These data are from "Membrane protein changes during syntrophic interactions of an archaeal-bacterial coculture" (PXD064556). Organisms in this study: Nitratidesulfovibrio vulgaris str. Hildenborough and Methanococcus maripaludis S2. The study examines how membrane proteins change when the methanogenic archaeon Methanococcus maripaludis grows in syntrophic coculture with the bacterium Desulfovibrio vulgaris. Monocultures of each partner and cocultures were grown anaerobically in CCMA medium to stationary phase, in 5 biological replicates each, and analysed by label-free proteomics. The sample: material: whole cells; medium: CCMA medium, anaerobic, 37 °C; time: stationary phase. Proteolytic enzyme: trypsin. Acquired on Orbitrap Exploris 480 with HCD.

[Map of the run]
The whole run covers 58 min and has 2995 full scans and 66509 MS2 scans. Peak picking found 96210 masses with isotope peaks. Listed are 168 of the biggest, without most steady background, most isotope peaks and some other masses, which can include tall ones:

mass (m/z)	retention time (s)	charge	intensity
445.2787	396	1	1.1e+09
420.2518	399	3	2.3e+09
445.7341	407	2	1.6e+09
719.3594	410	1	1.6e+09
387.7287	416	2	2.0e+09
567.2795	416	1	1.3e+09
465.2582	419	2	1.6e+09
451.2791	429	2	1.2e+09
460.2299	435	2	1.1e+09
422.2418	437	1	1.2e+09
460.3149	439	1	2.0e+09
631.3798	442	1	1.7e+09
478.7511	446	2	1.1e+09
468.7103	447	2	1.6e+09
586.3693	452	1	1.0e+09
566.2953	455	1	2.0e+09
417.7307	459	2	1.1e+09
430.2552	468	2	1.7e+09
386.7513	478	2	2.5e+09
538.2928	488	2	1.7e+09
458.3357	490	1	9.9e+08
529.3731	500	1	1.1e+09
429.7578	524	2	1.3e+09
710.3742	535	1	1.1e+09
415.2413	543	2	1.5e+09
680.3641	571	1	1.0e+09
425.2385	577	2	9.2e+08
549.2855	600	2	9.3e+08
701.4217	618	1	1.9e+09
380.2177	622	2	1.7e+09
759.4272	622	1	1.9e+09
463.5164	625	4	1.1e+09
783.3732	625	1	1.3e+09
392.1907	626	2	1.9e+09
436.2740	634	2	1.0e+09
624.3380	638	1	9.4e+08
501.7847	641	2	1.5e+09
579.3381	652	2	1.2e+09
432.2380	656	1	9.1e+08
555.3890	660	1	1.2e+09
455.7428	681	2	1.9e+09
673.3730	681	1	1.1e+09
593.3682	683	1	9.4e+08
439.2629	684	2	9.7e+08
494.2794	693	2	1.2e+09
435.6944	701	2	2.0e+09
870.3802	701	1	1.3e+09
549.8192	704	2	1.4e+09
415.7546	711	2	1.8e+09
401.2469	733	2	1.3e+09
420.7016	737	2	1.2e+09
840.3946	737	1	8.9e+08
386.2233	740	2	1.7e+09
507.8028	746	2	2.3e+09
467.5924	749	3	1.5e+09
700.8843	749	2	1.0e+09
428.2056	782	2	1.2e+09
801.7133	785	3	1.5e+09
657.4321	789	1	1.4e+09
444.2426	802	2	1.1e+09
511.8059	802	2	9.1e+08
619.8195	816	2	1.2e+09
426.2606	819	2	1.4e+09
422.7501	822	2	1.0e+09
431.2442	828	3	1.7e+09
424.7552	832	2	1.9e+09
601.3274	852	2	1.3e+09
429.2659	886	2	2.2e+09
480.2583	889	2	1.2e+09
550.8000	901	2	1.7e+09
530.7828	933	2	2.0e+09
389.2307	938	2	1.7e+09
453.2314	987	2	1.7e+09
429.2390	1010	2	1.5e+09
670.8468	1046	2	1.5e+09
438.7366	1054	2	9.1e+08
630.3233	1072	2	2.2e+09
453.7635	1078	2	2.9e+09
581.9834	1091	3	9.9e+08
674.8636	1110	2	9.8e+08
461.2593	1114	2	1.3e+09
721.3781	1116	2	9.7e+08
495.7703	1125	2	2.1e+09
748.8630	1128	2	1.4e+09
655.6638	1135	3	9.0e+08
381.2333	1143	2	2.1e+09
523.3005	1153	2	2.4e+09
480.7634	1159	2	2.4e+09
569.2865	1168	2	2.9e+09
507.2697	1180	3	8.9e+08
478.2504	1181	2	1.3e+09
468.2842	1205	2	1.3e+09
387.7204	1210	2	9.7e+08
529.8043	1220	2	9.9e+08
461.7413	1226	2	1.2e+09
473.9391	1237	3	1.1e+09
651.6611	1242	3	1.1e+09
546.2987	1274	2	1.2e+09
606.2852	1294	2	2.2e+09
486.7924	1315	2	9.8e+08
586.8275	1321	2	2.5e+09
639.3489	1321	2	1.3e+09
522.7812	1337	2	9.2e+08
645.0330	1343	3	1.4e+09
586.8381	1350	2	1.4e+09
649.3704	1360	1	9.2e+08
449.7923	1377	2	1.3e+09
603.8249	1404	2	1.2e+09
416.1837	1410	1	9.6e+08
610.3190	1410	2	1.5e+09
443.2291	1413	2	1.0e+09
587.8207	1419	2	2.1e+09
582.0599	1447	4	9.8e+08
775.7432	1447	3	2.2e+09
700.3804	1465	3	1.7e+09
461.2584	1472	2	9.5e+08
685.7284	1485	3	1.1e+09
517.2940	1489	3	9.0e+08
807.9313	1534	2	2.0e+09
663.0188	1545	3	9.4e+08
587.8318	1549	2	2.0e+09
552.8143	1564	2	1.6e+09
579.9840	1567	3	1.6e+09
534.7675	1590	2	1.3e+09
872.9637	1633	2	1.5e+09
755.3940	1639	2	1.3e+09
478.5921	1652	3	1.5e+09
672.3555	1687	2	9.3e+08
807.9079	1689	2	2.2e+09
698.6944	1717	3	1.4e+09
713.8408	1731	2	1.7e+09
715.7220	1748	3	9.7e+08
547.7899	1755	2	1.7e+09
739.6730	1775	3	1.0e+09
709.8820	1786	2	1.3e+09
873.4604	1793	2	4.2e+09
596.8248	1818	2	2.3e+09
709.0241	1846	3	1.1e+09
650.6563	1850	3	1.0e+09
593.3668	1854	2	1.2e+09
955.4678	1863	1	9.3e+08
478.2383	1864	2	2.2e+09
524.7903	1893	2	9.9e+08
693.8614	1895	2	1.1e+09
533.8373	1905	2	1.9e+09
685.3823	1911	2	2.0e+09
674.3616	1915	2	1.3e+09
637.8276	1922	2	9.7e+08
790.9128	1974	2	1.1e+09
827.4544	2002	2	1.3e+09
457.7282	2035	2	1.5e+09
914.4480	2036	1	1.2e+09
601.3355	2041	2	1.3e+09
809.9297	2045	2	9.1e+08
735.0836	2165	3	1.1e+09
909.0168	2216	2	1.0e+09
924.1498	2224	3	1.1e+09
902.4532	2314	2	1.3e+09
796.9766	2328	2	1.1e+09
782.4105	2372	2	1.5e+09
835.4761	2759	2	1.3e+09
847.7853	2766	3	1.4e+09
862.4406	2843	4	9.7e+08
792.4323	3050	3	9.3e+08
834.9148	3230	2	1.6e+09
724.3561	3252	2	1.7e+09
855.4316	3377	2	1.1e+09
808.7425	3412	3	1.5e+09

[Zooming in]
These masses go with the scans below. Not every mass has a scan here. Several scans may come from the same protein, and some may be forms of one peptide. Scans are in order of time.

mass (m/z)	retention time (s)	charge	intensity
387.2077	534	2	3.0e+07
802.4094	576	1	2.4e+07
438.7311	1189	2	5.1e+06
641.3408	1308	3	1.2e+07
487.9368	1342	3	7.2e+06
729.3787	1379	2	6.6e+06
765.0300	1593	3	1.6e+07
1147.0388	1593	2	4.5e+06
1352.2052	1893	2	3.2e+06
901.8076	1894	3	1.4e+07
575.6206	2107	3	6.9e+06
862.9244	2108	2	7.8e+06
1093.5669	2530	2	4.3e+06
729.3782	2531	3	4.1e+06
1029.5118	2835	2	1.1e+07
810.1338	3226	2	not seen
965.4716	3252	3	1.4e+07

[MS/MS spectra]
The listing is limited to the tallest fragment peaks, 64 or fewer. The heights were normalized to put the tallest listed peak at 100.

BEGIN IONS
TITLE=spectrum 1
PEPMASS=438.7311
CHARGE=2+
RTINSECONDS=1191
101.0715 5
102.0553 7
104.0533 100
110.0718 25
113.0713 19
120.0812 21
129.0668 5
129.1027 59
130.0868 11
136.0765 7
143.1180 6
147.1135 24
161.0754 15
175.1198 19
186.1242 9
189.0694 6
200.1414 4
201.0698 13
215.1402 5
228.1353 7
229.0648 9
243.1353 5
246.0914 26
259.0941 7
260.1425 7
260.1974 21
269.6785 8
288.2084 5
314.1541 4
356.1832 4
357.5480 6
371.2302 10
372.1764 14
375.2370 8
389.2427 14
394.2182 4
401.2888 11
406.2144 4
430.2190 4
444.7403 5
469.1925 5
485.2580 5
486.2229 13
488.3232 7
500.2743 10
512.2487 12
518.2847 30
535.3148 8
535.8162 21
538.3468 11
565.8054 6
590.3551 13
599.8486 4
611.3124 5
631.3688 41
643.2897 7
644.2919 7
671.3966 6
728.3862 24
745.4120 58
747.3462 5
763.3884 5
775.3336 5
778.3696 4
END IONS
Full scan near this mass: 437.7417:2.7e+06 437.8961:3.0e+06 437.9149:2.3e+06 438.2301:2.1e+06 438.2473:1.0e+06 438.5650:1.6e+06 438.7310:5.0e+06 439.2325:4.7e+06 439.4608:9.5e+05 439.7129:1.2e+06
Match: MNIEEIK - 99%
From: ABC transporter ATPase subunit (MMP0272, Q6M0J8, Methanococcus maripaludis)
Fragment ions:
147.1135  y1
260.1974  y2
389.2427  y3
518.2847  y4
631.3688  y5
745.4120  y6
246.0914  b2
129.1027  y1-H2O
130.0868  y1-NH3
371.2302  y3-H2O
500.2743  y4-H2O
728.3862  y6-NH3
229.0648  b2-NH3
430.2190  precursor-NH3^2
200.1414  int. NI-CO
215.1402  int. IE-CO
228.1353  int. NI
243.1353  int. IE
259.0941  int. EE
372.1764  int. IEE
486.2229  int. NIEE
102.0553  immonium E
104.0533  immonium M

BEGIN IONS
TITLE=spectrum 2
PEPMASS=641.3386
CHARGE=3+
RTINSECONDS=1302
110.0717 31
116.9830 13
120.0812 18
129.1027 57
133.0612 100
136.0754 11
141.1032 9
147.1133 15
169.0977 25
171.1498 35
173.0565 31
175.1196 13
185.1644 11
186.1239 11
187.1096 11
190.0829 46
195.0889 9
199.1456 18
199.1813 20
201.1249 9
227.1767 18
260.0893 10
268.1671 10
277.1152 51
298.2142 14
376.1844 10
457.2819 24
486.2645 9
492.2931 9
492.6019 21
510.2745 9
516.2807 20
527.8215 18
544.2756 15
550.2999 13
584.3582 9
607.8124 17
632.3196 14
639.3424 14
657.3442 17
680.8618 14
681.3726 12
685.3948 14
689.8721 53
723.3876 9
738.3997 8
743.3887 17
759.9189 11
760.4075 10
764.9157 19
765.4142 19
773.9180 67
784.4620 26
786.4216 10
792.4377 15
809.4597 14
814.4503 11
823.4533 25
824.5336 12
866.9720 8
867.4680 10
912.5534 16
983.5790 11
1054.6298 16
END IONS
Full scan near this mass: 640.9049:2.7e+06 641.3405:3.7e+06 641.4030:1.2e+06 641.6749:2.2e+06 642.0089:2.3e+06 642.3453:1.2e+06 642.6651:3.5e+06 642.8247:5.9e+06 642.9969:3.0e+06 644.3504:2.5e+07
Match: HGEKLNLKDIETPAVSGN - 99%
From: ABC transporter ATPase subunit (MMP0272, Q6M0J8, Methanococcus maripaludis)
Fragment ions:
133.0612  y1
190.0829  y2
277.1152  y3
376.1844  y4
544.2756  y6
195.0889  b2
792.4377  b7
639.3424  b11^2
689.8721  b12^2
738.3997  b13^2
773.9180  b14^2
823.4533  b15^2
866.9720  b16^2
173.0565  y2-NH3
260.0893  y3-NH3
680.8618  b12-H2O^2
764.9157  b14-H2O^2
814.4503  b15-H2O^2
141.1032  int. PA-CO
169.0977  int. PA
187.1096  int. VS
268.1671  int. PAV
110.0717  immonium H
765.4142  b14-H2O^2 M+1
867.4680  b16^2 M+1
Looks chimeric with: LLAAKVEVPNVK (2+, m/z 640.90): y1 147.1133, b2 227.1767, b3 298.2142, y4 457.2819, y6 685.3948, y7 784.4620, y8 912.5534, y10 1054.6298

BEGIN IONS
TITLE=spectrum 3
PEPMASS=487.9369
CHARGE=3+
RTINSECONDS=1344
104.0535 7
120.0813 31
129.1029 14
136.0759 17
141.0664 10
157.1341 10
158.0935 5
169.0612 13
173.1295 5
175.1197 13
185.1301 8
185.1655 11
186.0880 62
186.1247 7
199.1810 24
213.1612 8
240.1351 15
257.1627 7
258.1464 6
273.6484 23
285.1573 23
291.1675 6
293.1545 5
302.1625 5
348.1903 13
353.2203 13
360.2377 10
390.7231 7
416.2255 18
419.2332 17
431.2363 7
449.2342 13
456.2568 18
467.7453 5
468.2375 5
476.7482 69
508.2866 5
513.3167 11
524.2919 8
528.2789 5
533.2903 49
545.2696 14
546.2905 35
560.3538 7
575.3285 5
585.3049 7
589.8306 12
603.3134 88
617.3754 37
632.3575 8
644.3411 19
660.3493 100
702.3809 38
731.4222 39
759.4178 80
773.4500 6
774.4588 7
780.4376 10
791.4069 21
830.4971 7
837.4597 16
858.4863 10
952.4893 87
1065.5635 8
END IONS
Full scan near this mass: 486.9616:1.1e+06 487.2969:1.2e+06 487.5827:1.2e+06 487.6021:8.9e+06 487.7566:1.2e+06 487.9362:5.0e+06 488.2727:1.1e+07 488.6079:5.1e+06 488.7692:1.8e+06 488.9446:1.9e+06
Match: RGEIFGVVGPTGSGK isolated at M+1 - 99%
From: ABC transporter ATPase subunit (MMP0272, Q6M0J8, Methanococcus maripaludis)
Fragment ions:
291.1675  y3
348.1903  y4
449.2342  y5
546.2905  y6
273.6484  y6^2
702.3809  y8
456.2568  b4
660.3493  b6
759.4178  b7
858.4863  b8
129.1029  y1-H2O
186.1247  y2-H2O
528.2789  y6-H2O
293.1545  y7-H2O^2
644.3411  y14-NH3^2
632.3575  a6
731.4222  a7
830.4971  a8
353.2203  int. VVGP
120.0813  immonium F

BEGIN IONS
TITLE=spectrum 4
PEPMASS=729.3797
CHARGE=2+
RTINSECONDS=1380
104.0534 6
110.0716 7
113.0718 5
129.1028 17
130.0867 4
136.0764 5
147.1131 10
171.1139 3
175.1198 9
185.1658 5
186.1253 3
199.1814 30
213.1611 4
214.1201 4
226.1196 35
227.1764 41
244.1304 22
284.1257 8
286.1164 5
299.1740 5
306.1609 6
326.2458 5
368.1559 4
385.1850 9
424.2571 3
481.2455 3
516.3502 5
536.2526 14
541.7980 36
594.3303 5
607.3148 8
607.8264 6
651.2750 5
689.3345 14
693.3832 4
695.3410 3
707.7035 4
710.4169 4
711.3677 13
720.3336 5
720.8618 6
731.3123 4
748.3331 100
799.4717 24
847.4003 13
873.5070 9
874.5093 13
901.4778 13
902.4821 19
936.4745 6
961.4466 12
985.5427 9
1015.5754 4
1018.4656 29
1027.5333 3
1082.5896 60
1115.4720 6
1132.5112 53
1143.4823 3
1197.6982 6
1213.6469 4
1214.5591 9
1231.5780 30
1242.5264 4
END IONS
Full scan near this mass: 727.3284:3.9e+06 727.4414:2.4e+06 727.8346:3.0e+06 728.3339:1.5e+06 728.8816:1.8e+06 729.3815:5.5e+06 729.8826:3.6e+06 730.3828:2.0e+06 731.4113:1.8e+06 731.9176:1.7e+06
Match: ILVNGNVPDTEMR - 99%
From: ABC transporter ATPase subunit (MMP0272, Q6M0J8, Methanococcus maripaludis)
Fragment ions:
175.1198  y1
306.1609  y2
536.2526  y4
651.2750  y5
748.3331  y6
847.4003  y7
961.4466  y8
1018.4656  y9
1132.5112  y10
1231.5780  y11
227.1764  b2
326.2458  b3
710.4169  b7
731.3123  y6-NH3
1214.5591  y11-NH3
594.3303  b6-NH3
199.1814  a2
720.8618  precursor-NH3^2
185.1658  int. LV-CO
186.1253  int. VN-CO
213.1611  int. LV
214.1201  int. VN
286.1164  int. NGN
385.1850  int. VNGN
104.0534  immonium M

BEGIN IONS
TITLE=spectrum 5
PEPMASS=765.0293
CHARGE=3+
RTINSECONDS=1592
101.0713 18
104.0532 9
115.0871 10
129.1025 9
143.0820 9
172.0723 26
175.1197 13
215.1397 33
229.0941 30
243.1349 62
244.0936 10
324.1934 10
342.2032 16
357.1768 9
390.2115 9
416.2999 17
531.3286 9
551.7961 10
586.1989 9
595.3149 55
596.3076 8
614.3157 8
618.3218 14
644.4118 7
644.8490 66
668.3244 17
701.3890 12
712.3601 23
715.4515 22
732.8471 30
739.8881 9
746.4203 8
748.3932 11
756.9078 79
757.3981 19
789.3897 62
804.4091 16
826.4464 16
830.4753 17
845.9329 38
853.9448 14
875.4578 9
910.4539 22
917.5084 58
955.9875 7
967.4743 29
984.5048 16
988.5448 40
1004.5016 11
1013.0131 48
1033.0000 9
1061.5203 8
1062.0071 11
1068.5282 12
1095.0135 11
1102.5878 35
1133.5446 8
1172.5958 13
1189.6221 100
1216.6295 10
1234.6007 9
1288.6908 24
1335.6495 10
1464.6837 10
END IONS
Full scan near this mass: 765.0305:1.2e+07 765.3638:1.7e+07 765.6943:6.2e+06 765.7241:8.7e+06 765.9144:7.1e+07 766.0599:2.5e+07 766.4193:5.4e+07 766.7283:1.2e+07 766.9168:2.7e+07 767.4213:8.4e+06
Match: NGGMNEIIETTEEEKEVSQR - 99%
From: ABC transporter ATPase subunit (MMP0272, Q6M0J8, Methanococcus maripaludis)
Fragment ions:
175.1197  y1
390.2115  y3
618.3218  y5
746.4203  y6
875.4578  y7
1004.5016  y8
1133.5446  y9
1234.6007  y10
1335.6495  y11
668.3244  y11^2
1464.6837  y12
732.8471  y12^2
789.3897  y13^2
845.9329  y14^2
910.4539  y15^2
967.4743  y16^2
1033.0000  y17^2
1061.5203  y18^2
172.0723  b2
229.0941  b3
586.1989  b6-NH3
357.1768  int. NEI
101.0713  immonium Q
104.0532  immonium M
Looks chimeric with: ELVSNASDALDKLR (2+, m/z 765.91): b2 243.1349, b3 342.2032, y3 416.2999, y4 531.3286, b6 614.3157, y5 644.4118, y6 715.4515, y7 830.4753, y8 917.5084, y9 988.5448, y10 1102.5878, y11 1189.6221, y12 1288.6908

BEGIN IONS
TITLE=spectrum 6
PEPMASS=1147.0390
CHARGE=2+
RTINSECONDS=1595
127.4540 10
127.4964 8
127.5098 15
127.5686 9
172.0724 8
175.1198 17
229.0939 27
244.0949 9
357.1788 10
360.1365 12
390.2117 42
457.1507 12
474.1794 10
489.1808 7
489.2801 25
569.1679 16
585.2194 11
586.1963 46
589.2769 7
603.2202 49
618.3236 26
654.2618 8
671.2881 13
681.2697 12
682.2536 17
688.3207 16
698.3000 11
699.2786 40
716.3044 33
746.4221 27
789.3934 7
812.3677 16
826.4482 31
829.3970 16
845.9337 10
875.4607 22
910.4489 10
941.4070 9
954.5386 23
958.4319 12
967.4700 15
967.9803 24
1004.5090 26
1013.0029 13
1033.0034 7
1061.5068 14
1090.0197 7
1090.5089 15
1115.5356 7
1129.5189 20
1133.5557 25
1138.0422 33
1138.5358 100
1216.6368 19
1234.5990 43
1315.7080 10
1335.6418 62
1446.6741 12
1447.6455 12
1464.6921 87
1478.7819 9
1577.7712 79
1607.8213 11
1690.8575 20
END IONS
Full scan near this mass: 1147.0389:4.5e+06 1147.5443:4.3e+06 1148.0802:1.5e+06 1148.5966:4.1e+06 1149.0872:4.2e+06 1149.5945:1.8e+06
The same neutral mass as scan 5, at another charge and at about the same time. Recurring here: scan 5's y11, y12, y13^2, y14^2, y15^2, y16^2, y17^2 and y18^2.
Match: NGGMNEIIETTEEEKEVSQR - 99%
From: ABC transporter ATPase subunit (MMP0272, Q6M0J8, Methanococcus maripaludis)
Fragment ions:
175.1198  y1
390.2117  y3
489.2801  y4
618.3236  y5
746.4221  y6
875.4607  y7
1004.5090  y8
1133.5557  y9
1234.5990  y10
1335.6418  y11
1464.6921  y12
1577.7712  y13
789.3934  y13^2
1690.8575  y14
845.9337  y14^2
910.4489  y15^2
967.4700  y16^2
1033.0034  y17^2
1061.5068  y18^2
1090.0197  y19^2
172.0724  b2
229.0939  b3
360.1365  b4
474.1794  b5
603.2202  b6
716.3044  b7
829.3970  b8
958.4319  b9
1115.5356  y9-H2O
1446.6741  y12-H2O
1447.6455  y12-NH3
457.1507  b5-NH3
585.2194  b6-H2O
586.1963  b6-NH3
698.3000  b7-H2O
699.2786  b7-NH3
812.3677  b8-NH3
941.4070  b9-NH3
1138.0422  precursor-H2O^2
1138.5358  precursor-NH3^2
244.0949  int. NE
357.1788  int. NEI
967.9803  y16^2 M+1

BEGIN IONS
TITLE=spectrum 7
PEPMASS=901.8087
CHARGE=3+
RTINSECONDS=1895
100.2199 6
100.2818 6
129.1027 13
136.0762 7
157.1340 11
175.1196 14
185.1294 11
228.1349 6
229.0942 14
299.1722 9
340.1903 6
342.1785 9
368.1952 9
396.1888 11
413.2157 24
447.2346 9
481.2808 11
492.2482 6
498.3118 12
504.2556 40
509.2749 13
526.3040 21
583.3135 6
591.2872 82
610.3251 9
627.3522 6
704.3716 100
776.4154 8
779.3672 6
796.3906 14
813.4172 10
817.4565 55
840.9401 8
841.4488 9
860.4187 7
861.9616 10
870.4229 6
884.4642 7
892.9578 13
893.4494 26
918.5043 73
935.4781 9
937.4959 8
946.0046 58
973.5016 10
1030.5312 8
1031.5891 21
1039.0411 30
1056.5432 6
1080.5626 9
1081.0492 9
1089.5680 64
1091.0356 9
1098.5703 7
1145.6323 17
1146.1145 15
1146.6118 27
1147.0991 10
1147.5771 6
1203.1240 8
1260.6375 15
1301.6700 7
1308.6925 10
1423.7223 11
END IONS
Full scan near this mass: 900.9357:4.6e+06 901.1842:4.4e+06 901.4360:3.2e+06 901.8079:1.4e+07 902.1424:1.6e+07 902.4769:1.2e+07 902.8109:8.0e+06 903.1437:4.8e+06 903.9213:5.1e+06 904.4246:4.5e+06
Match: LANNLTGEPIEKDYNLTILSGGQSR - 99%
From: ABC transporter ATPase subunit (MMP0272, Q6M0J8, Methanococcus maripaludis)
Fragment ions:
175.1196  y1
447.2346  y4
504.2556  y5
591.2872  y6
704.3716  y7
817.4565  y8
918.5043  y9
1031.5891  y10
1145.6323  y11
1308.6925  y12
1423.7223  y13
776.4154  y14^2
840.9401  y15^2
946.0046  y17^2
1039.0411  y19^2
1089.5680  y20^2
1146.1145  y21^2
1203.1240  y22^2
185.1294  b2
299.1722  b3
413.2157  b4
526.3040  b5
627.3522  b6
813.4172  b8
893.4494  b16^2
937.4959  y17-NH3^2
1030.5312  y19-NH3^2
1080.5626  y20-H2O^2
1081.0492  y20-NH3^2
396.1888  b4-NH3
509.2749  b5-NH3
610.3251  b6-NH3
796.3906  b8-NH3
935.4781  b17-NH3^2
157.1340  a2
228.1349  int. NL
229.0942  int. NN
340.1903  int. EPI
342.1785  int. NNL
492.2482  int. YNLT
583.3135  int. PIEKD
136.0762  immonium Y
841.4488  y15^2 M+1
1146.6118  y21^2 M+1

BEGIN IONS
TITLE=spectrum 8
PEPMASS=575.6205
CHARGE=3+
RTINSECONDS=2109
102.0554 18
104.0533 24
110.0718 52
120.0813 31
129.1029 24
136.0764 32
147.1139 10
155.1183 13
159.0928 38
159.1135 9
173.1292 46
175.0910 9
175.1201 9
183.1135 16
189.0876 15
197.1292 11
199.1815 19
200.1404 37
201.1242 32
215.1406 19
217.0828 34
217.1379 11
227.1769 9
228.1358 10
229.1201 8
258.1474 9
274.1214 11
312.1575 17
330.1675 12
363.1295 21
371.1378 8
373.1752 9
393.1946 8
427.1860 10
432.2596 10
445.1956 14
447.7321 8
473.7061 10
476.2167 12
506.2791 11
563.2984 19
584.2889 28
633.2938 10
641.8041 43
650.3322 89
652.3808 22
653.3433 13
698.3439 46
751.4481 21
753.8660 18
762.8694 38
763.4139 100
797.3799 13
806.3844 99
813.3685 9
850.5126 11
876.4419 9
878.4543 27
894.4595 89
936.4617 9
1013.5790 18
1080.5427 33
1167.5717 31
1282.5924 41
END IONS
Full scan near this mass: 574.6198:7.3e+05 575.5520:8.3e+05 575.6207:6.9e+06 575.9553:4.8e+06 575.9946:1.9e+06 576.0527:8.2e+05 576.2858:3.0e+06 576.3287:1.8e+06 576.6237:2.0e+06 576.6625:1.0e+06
Match: LSEIDSWMLSMREK - 99%
From: ABC transporter ATPase subunit (MMP0272, Q6M0J8, Methanococcus maripaludis)
Fragment ions:
147.1139  y1
432.2596  y3
563.2984  y4
650.3322  y5
763.4139  y6
894.4595  y7
447.7321  y7^2
1080.5427  y8
1167.5717  y9
584.2889  y9^2
1282.5924  y10
641.8041  y10^2
698.3439  y11^2
762.8694  y12^2
806.3844  y13^2
201.1242  b2
330.1675  b3
129.1029  y1-H2O
258.1474  y2-H2O
876.4419  y7-H2O
753.8660  y12-H2O^2
797.3799  y13-H2O^2
183.1135  b2-H2O
312.1575  b3-H2O
173.1292  a2
189.0876  int. SE-CO
217.0828  int. SE
229.1201  int. ID
274.1214  int. SW
445.1956  int. SEID
102.0554  immonium E
104.0533  immonium M
159.0928  immonium W

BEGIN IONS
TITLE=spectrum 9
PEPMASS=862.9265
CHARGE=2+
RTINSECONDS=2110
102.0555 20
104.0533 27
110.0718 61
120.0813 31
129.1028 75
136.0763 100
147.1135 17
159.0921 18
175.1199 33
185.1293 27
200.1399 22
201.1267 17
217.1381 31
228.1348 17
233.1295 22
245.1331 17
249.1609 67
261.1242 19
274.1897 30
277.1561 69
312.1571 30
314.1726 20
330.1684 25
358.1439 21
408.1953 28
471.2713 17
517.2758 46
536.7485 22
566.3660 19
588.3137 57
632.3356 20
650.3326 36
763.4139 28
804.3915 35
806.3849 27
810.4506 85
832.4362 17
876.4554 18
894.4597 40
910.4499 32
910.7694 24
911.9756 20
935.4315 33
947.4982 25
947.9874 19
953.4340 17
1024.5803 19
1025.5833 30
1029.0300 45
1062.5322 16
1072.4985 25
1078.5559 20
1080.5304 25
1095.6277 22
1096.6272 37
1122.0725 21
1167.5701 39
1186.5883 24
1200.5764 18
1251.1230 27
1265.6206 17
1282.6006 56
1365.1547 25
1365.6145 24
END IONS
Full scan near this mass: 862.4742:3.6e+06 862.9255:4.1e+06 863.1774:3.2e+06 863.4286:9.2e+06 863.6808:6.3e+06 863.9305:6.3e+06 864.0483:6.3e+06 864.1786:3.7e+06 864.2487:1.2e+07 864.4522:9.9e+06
Same neutral mass as scan 8, at another charge and at about the same time. Recurring here: scan 8's y1, y5, y6, y7, y8, y9, y10 and y13^2.
Match: LSEIDSWMLSMREK - 99%
From: ABC transporter ATPase subunit (MMP0272, Q6M0J8, Methanococcus maripaludis)
Fragment ions:
147.1135  y1
650.3326  y5
763.4139  y6
894.4597  y7
1080.5304  y8
1167.5701  y9
1282.6006  y10
806.3849  y13^2
201.1267  b2
330.1684  b3
129.1028  y1-H2O
876.4554  y7-H2O
1062.5322  y8-H2O
312.1571  b3-H2O
102.0555  immonium E
104.0533  immonium M
159.0921  immonium W
Looks chimeric with: LAEWQATLPELPQAR (2+, m/z 861.97): y1 175.1199, b2 185.1293, b3 314.1726, y4 471.2713, y7 810.4506, y9 1024.5803, y10 1095.6277

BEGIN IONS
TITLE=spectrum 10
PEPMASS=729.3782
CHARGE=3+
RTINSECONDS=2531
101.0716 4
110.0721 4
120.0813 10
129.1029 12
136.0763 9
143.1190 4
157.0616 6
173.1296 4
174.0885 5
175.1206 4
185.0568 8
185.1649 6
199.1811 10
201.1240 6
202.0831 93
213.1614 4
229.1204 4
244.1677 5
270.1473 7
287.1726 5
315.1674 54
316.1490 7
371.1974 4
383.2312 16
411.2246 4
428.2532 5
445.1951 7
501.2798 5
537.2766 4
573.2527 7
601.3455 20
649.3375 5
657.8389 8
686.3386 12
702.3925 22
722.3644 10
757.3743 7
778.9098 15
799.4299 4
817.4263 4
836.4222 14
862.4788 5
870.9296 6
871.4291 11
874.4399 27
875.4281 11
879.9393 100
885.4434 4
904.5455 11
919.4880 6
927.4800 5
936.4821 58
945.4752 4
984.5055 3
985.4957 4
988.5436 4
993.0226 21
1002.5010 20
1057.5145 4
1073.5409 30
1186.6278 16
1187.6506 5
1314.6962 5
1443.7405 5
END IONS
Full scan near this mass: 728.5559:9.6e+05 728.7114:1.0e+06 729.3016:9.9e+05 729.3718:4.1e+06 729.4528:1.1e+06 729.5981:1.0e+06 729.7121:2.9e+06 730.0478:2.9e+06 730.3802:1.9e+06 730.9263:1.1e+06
Match: SNLISDIEQLAQGDTPSNRK - 99%
From: ABC transporter ATPase subunit (MMP0272, Q6M0J8, Methanococcus maripaludis)
Fragment ions:
601.3455  y5
702.3925  y6
817.4263  y7
874.4399  y8
1002.5010  y9
1073.5409  y10
537.2766  y10^2
1186.6278  y11
1314.6962  y12
657.8389  y12^2
1443.7405  y13
722.3644  y13^2
778.9098  y14^2
836.4222  y15^2
879.9393  y16^2
936.4821  y17^2
993.0226  y18^2
202.0831  b2
315.1674  b3
428.2532  b4
129.1029  y1-H2O
649.3375  y12-NH3^2
870.9296  y16-H2O^2
871.4291  y16-NH3^2
927.4800  y17-H2O^2
984.5055  y18-NH3^2
185.0568  b2-NH3
411.2246  b4-NH3
174.0885  a2
287.1726  a3
173.1296  int. IS-CO
201.1240  int. IS
229.1204  int. DI
371.1974  int. IEQ
445.1951  int. SDIE
101.0716  immonium Q

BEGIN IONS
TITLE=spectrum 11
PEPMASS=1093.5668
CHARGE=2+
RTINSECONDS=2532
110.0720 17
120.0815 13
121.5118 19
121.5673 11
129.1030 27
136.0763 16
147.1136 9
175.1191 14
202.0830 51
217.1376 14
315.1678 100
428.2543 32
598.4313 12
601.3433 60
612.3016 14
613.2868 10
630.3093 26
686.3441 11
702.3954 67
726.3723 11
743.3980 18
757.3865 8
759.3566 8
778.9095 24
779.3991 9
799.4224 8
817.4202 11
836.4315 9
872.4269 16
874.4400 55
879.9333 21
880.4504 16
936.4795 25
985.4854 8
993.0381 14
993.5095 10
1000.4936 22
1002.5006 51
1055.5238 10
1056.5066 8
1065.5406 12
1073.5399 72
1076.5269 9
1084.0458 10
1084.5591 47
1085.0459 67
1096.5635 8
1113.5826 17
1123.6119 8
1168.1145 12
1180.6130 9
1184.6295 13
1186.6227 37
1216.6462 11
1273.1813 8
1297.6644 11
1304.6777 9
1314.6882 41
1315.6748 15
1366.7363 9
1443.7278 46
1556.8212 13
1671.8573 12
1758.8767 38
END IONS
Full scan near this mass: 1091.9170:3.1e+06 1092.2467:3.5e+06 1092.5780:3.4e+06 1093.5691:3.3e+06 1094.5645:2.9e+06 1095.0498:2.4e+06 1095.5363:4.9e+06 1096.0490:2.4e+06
The same neutral mass as scan 10, in a different charge state and at about the same time. Shared peaks include that scan's y11, y12, y13, y14^2, y15^2, y16^2, y17^2 and y18^2.
Match: SNLISDIEQLAQGDTPSNRK - 99%
From: ABC transporter ATPase subunit (MMP0272, Q6M0J8, Methanococcus maripaludis)
Fragment ions:
147.1136  y1
601.3433  y5
702.3954  y6
817.4202  y7
874.4400  y8
1002.5006  y9
1073.5399  y10
1186.6227  y11
1314.6882  y12
1443.7278  y13
1556.8212  y14
778.9095  y14^2
1671.8573  y15
836.4315  y15^2
1758.8767  y16
879.9333  y16^2
936.4795  y17^2
993.0381  y18^2
202.0830  b2
315.1678  b3
428.2543  b4
630.3093  b6
743.3980  b7
872.4269  b8
1000.4936  b9
1113.5826  b10
1184.6295  b11
129.1030  y1-H2O
799.4224  y7-H2O
985.4854  y9-NH3
1055.5238  y10-H2O
1056.5066  y10-NH3
1297.6644  y12-NH3
612.3016  b6-H2O
613.2868  b6-NH3
726.3723  b7-NH3
1096.5635  b10-NH3
1084.5591  precursor-H2O^2
1085.0459  precursor-NH3^2

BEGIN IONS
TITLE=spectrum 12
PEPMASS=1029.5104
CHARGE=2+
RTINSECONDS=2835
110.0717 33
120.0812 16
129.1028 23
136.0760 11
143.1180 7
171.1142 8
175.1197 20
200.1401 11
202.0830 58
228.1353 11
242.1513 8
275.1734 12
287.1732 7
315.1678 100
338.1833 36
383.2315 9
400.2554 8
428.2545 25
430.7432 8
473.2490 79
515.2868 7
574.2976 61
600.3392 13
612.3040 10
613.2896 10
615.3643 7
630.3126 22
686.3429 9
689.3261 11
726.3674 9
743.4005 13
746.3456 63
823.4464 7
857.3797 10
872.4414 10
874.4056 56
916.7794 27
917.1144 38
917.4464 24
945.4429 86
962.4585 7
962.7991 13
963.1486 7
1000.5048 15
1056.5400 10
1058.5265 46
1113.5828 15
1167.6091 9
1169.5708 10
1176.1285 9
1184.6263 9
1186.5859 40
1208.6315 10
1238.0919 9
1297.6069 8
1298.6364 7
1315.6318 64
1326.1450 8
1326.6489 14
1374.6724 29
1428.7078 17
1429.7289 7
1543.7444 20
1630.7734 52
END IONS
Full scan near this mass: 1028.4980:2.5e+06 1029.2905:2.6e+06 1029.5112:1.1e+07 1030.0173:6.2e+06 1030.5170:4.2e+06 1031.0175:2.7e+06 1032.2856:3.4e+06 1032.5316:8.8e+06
Against scan 10, the neutral mass is about 128.11 Da lighter. Shared peaks include that scan's b2, b3 and b4. Shifted by that mass: that scan's y5 to 473.2490 (y4 here), y6 to 574.2976 (y5 here), y7 to 689.3261 (y6 here), y8 to 746.3456 (y7 here), y9 to 874.4056 (y8 here).
Match: SNLISDIEQLAQGDTPSNR - 99%
From: ABC transporter ATPase subunit (MMP0272, Q6M0J8, Methanococcus maripaludis)
Fragment ions:
175.1197  y1
473.2490  y4
574.2976  y5
689.3261  y6
746.3456  y7
874.4056  y8
945.4429  y9
1058.5265  y10
1186.5859  y11
1315.6318  y12
1428.7078  y13
1543.7444  y14
1630.7734  y15
202.0830  b2
315.1678  b3
428.2545  b4
515.2868  b5
630.3126  b6
743.4005  b7
872.4414  b8
1000.5048  b9
1113.5828  b10
1184.6263  b11
857.3797  y8-NH3
1169.5708  y11-NH3
612.3040  b6-H2O
613.2896  b6-NH3
726.3674  b7-NH3
287.1732  a3
400.2554  a4
200.1401  int. NL-CO
228.1353  int. NL
242.1513  int. QL

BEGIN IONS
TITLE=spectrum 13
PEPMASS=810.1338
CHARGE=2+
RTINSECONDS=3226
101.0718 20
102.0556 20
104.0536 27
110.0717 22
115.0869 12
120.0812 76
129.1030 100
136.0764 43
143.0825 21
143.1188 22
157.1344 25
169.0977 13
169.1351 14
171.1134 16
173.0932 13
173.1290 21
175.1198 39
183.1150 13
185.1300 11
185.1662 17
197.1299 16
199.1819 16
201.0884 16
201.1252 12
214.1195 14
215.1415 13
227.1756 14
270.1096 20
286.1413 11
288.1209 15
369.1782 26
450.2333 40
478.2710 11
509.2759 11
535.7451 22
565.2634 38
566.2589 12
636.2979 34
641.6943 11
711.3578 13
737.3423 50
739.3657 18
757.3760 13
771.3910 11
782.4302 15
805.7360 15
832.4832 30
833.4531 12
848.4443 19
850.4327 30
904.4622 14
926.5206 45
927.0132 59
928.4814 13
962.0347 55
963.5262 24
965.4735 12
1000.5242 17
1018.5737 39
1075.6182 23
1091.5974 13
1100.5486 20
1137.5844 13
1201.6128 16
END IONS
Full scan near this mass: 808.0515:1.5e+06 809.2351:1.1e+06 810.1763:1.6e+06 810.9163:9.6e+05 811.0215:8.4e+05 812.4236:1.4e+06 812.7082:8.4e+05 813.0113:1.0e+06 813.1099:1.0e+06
Match: no reliable match

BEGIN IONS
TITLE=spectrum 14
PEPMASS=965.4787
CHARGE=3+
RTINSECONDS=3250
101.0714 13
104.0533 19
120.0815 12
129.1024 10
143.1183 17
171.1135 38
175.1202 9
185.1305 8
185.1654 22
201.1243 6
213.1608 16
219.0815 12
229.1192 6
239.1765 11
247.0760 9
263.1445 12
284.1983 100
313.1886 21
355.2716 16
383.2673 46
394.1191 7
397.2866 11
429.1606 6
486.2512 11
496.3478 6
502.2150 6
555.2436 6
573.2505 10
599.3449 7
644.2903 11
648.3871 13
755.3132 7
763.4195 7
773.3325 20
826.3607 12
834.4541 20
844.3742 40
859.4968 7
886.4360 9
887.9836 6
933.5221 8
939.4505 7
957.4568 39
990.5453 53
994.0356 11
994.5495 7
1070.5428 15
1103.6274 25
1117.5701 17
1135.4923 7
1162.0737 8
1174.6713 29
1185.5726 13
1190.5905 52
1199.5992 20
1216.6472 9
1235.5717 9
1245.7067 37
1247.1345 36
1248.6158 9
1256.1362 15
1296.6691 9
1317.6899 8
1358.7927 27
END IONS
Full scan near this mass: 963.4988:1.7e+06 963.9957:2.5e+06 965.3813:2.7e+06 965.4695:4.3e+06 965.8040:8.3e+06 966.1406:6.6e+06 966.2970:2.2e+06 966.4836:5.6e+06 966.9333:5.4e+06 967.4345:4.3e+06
Match: IAQLSQNMNFLADMTVEEFLIMHAK - 90%
From: ABC transporter ATPase subunit (MMP0272, Q6M0J8, Methanococcus maripaludis)
Fragment ions:
486.2512  y4
599.3449  y5
859.4968  y7
1117.5701  y9
1216.6472  y10
1317.6899  y11
1070.5428  y18^2
185.1305  b2
313.1886  b3
886.4360  b8
129.1024  y1-H2O
201.1243  y2-NH3
1199.5992  y10-NH3
939.4505  y16-NH3^2
101.0714  immonium Q
104.0533  immonium M
120.0815  immonium F

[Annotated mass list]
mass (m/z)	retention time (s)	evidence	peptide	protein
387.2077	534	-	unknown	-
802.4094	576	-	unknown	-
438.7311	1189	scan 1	MNIEEIK	ABC transporter ATPase subunit (Q6M0J8)
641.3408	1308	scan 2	HGEKLNLKDIETPAVSGN	ABC transporter ATPase subunit (Q6M0J8)
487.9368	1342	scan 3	RGEIFGVVGPTGSGK isolated at M+1	ABC transporter ATPase subunit (Q6M0J8)
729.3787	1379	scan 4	ILVNGNVPDTEMR	ABC transporter ATPase subunit (Q6M0J8)
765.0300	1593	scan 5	NGGMNEIIETTEEEKEVSQR	ABC transporter ATPase subunit (Q6M0J8)
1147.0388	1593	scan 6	NGGMNEIIETTEEEKEVSQR	ABC transporter ATPase subunit (Q6M0J8)
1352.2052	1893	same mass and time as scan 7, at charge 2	LANNLTGEPIEKDYNLTILSGGQSR	ABC transporter ATPase subunit (Q6M0J8)
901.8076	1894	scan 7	LANNLTGEPIEKDYNLTILSGGQSR	ABC transporter ATPase subunit (Q6M0J8)
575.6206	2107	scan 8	LSEIDSWMLSMREK	ABC transporter ATPase subunit (Q6M0J8)
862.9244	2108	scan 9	LSEIDSWMLSMREK	ABC transporter ATPase subunit (Q6M0J8)
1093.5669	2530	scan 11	SNLISDIEQLAQGDTPSNRK	ABC transporter ATPase subunit (Q6M0J8)
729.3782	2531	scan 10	SNLISDIEQLAQGDTPSNRK	ABC transporter ATPase subunit (Q6M0J8)
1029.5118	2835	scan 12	SNLISDIEQLAQGDTPSNR	ABC transporter ATPase subunit (Q6M0J8)
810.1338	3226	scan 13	unknown	-
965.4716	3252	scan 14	IAQLSQNMNFLADMTVEEFLIMHAK	ABC transporter ATPase subunit (Q6M0J8)

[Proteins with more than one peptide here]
- Scans 1, 2, 3, 4, 5, 6, 7, 8, 9, 10, 11, 12 and 14: 10 peptides of ABC transporter ATPase subunit (MMP0272, Q6M0J8, Methanococcus maripaludis). These scans cover residues 1-7, 28-75, 83-107, 123-147, 210-243 and 246-263 of its 263 residues.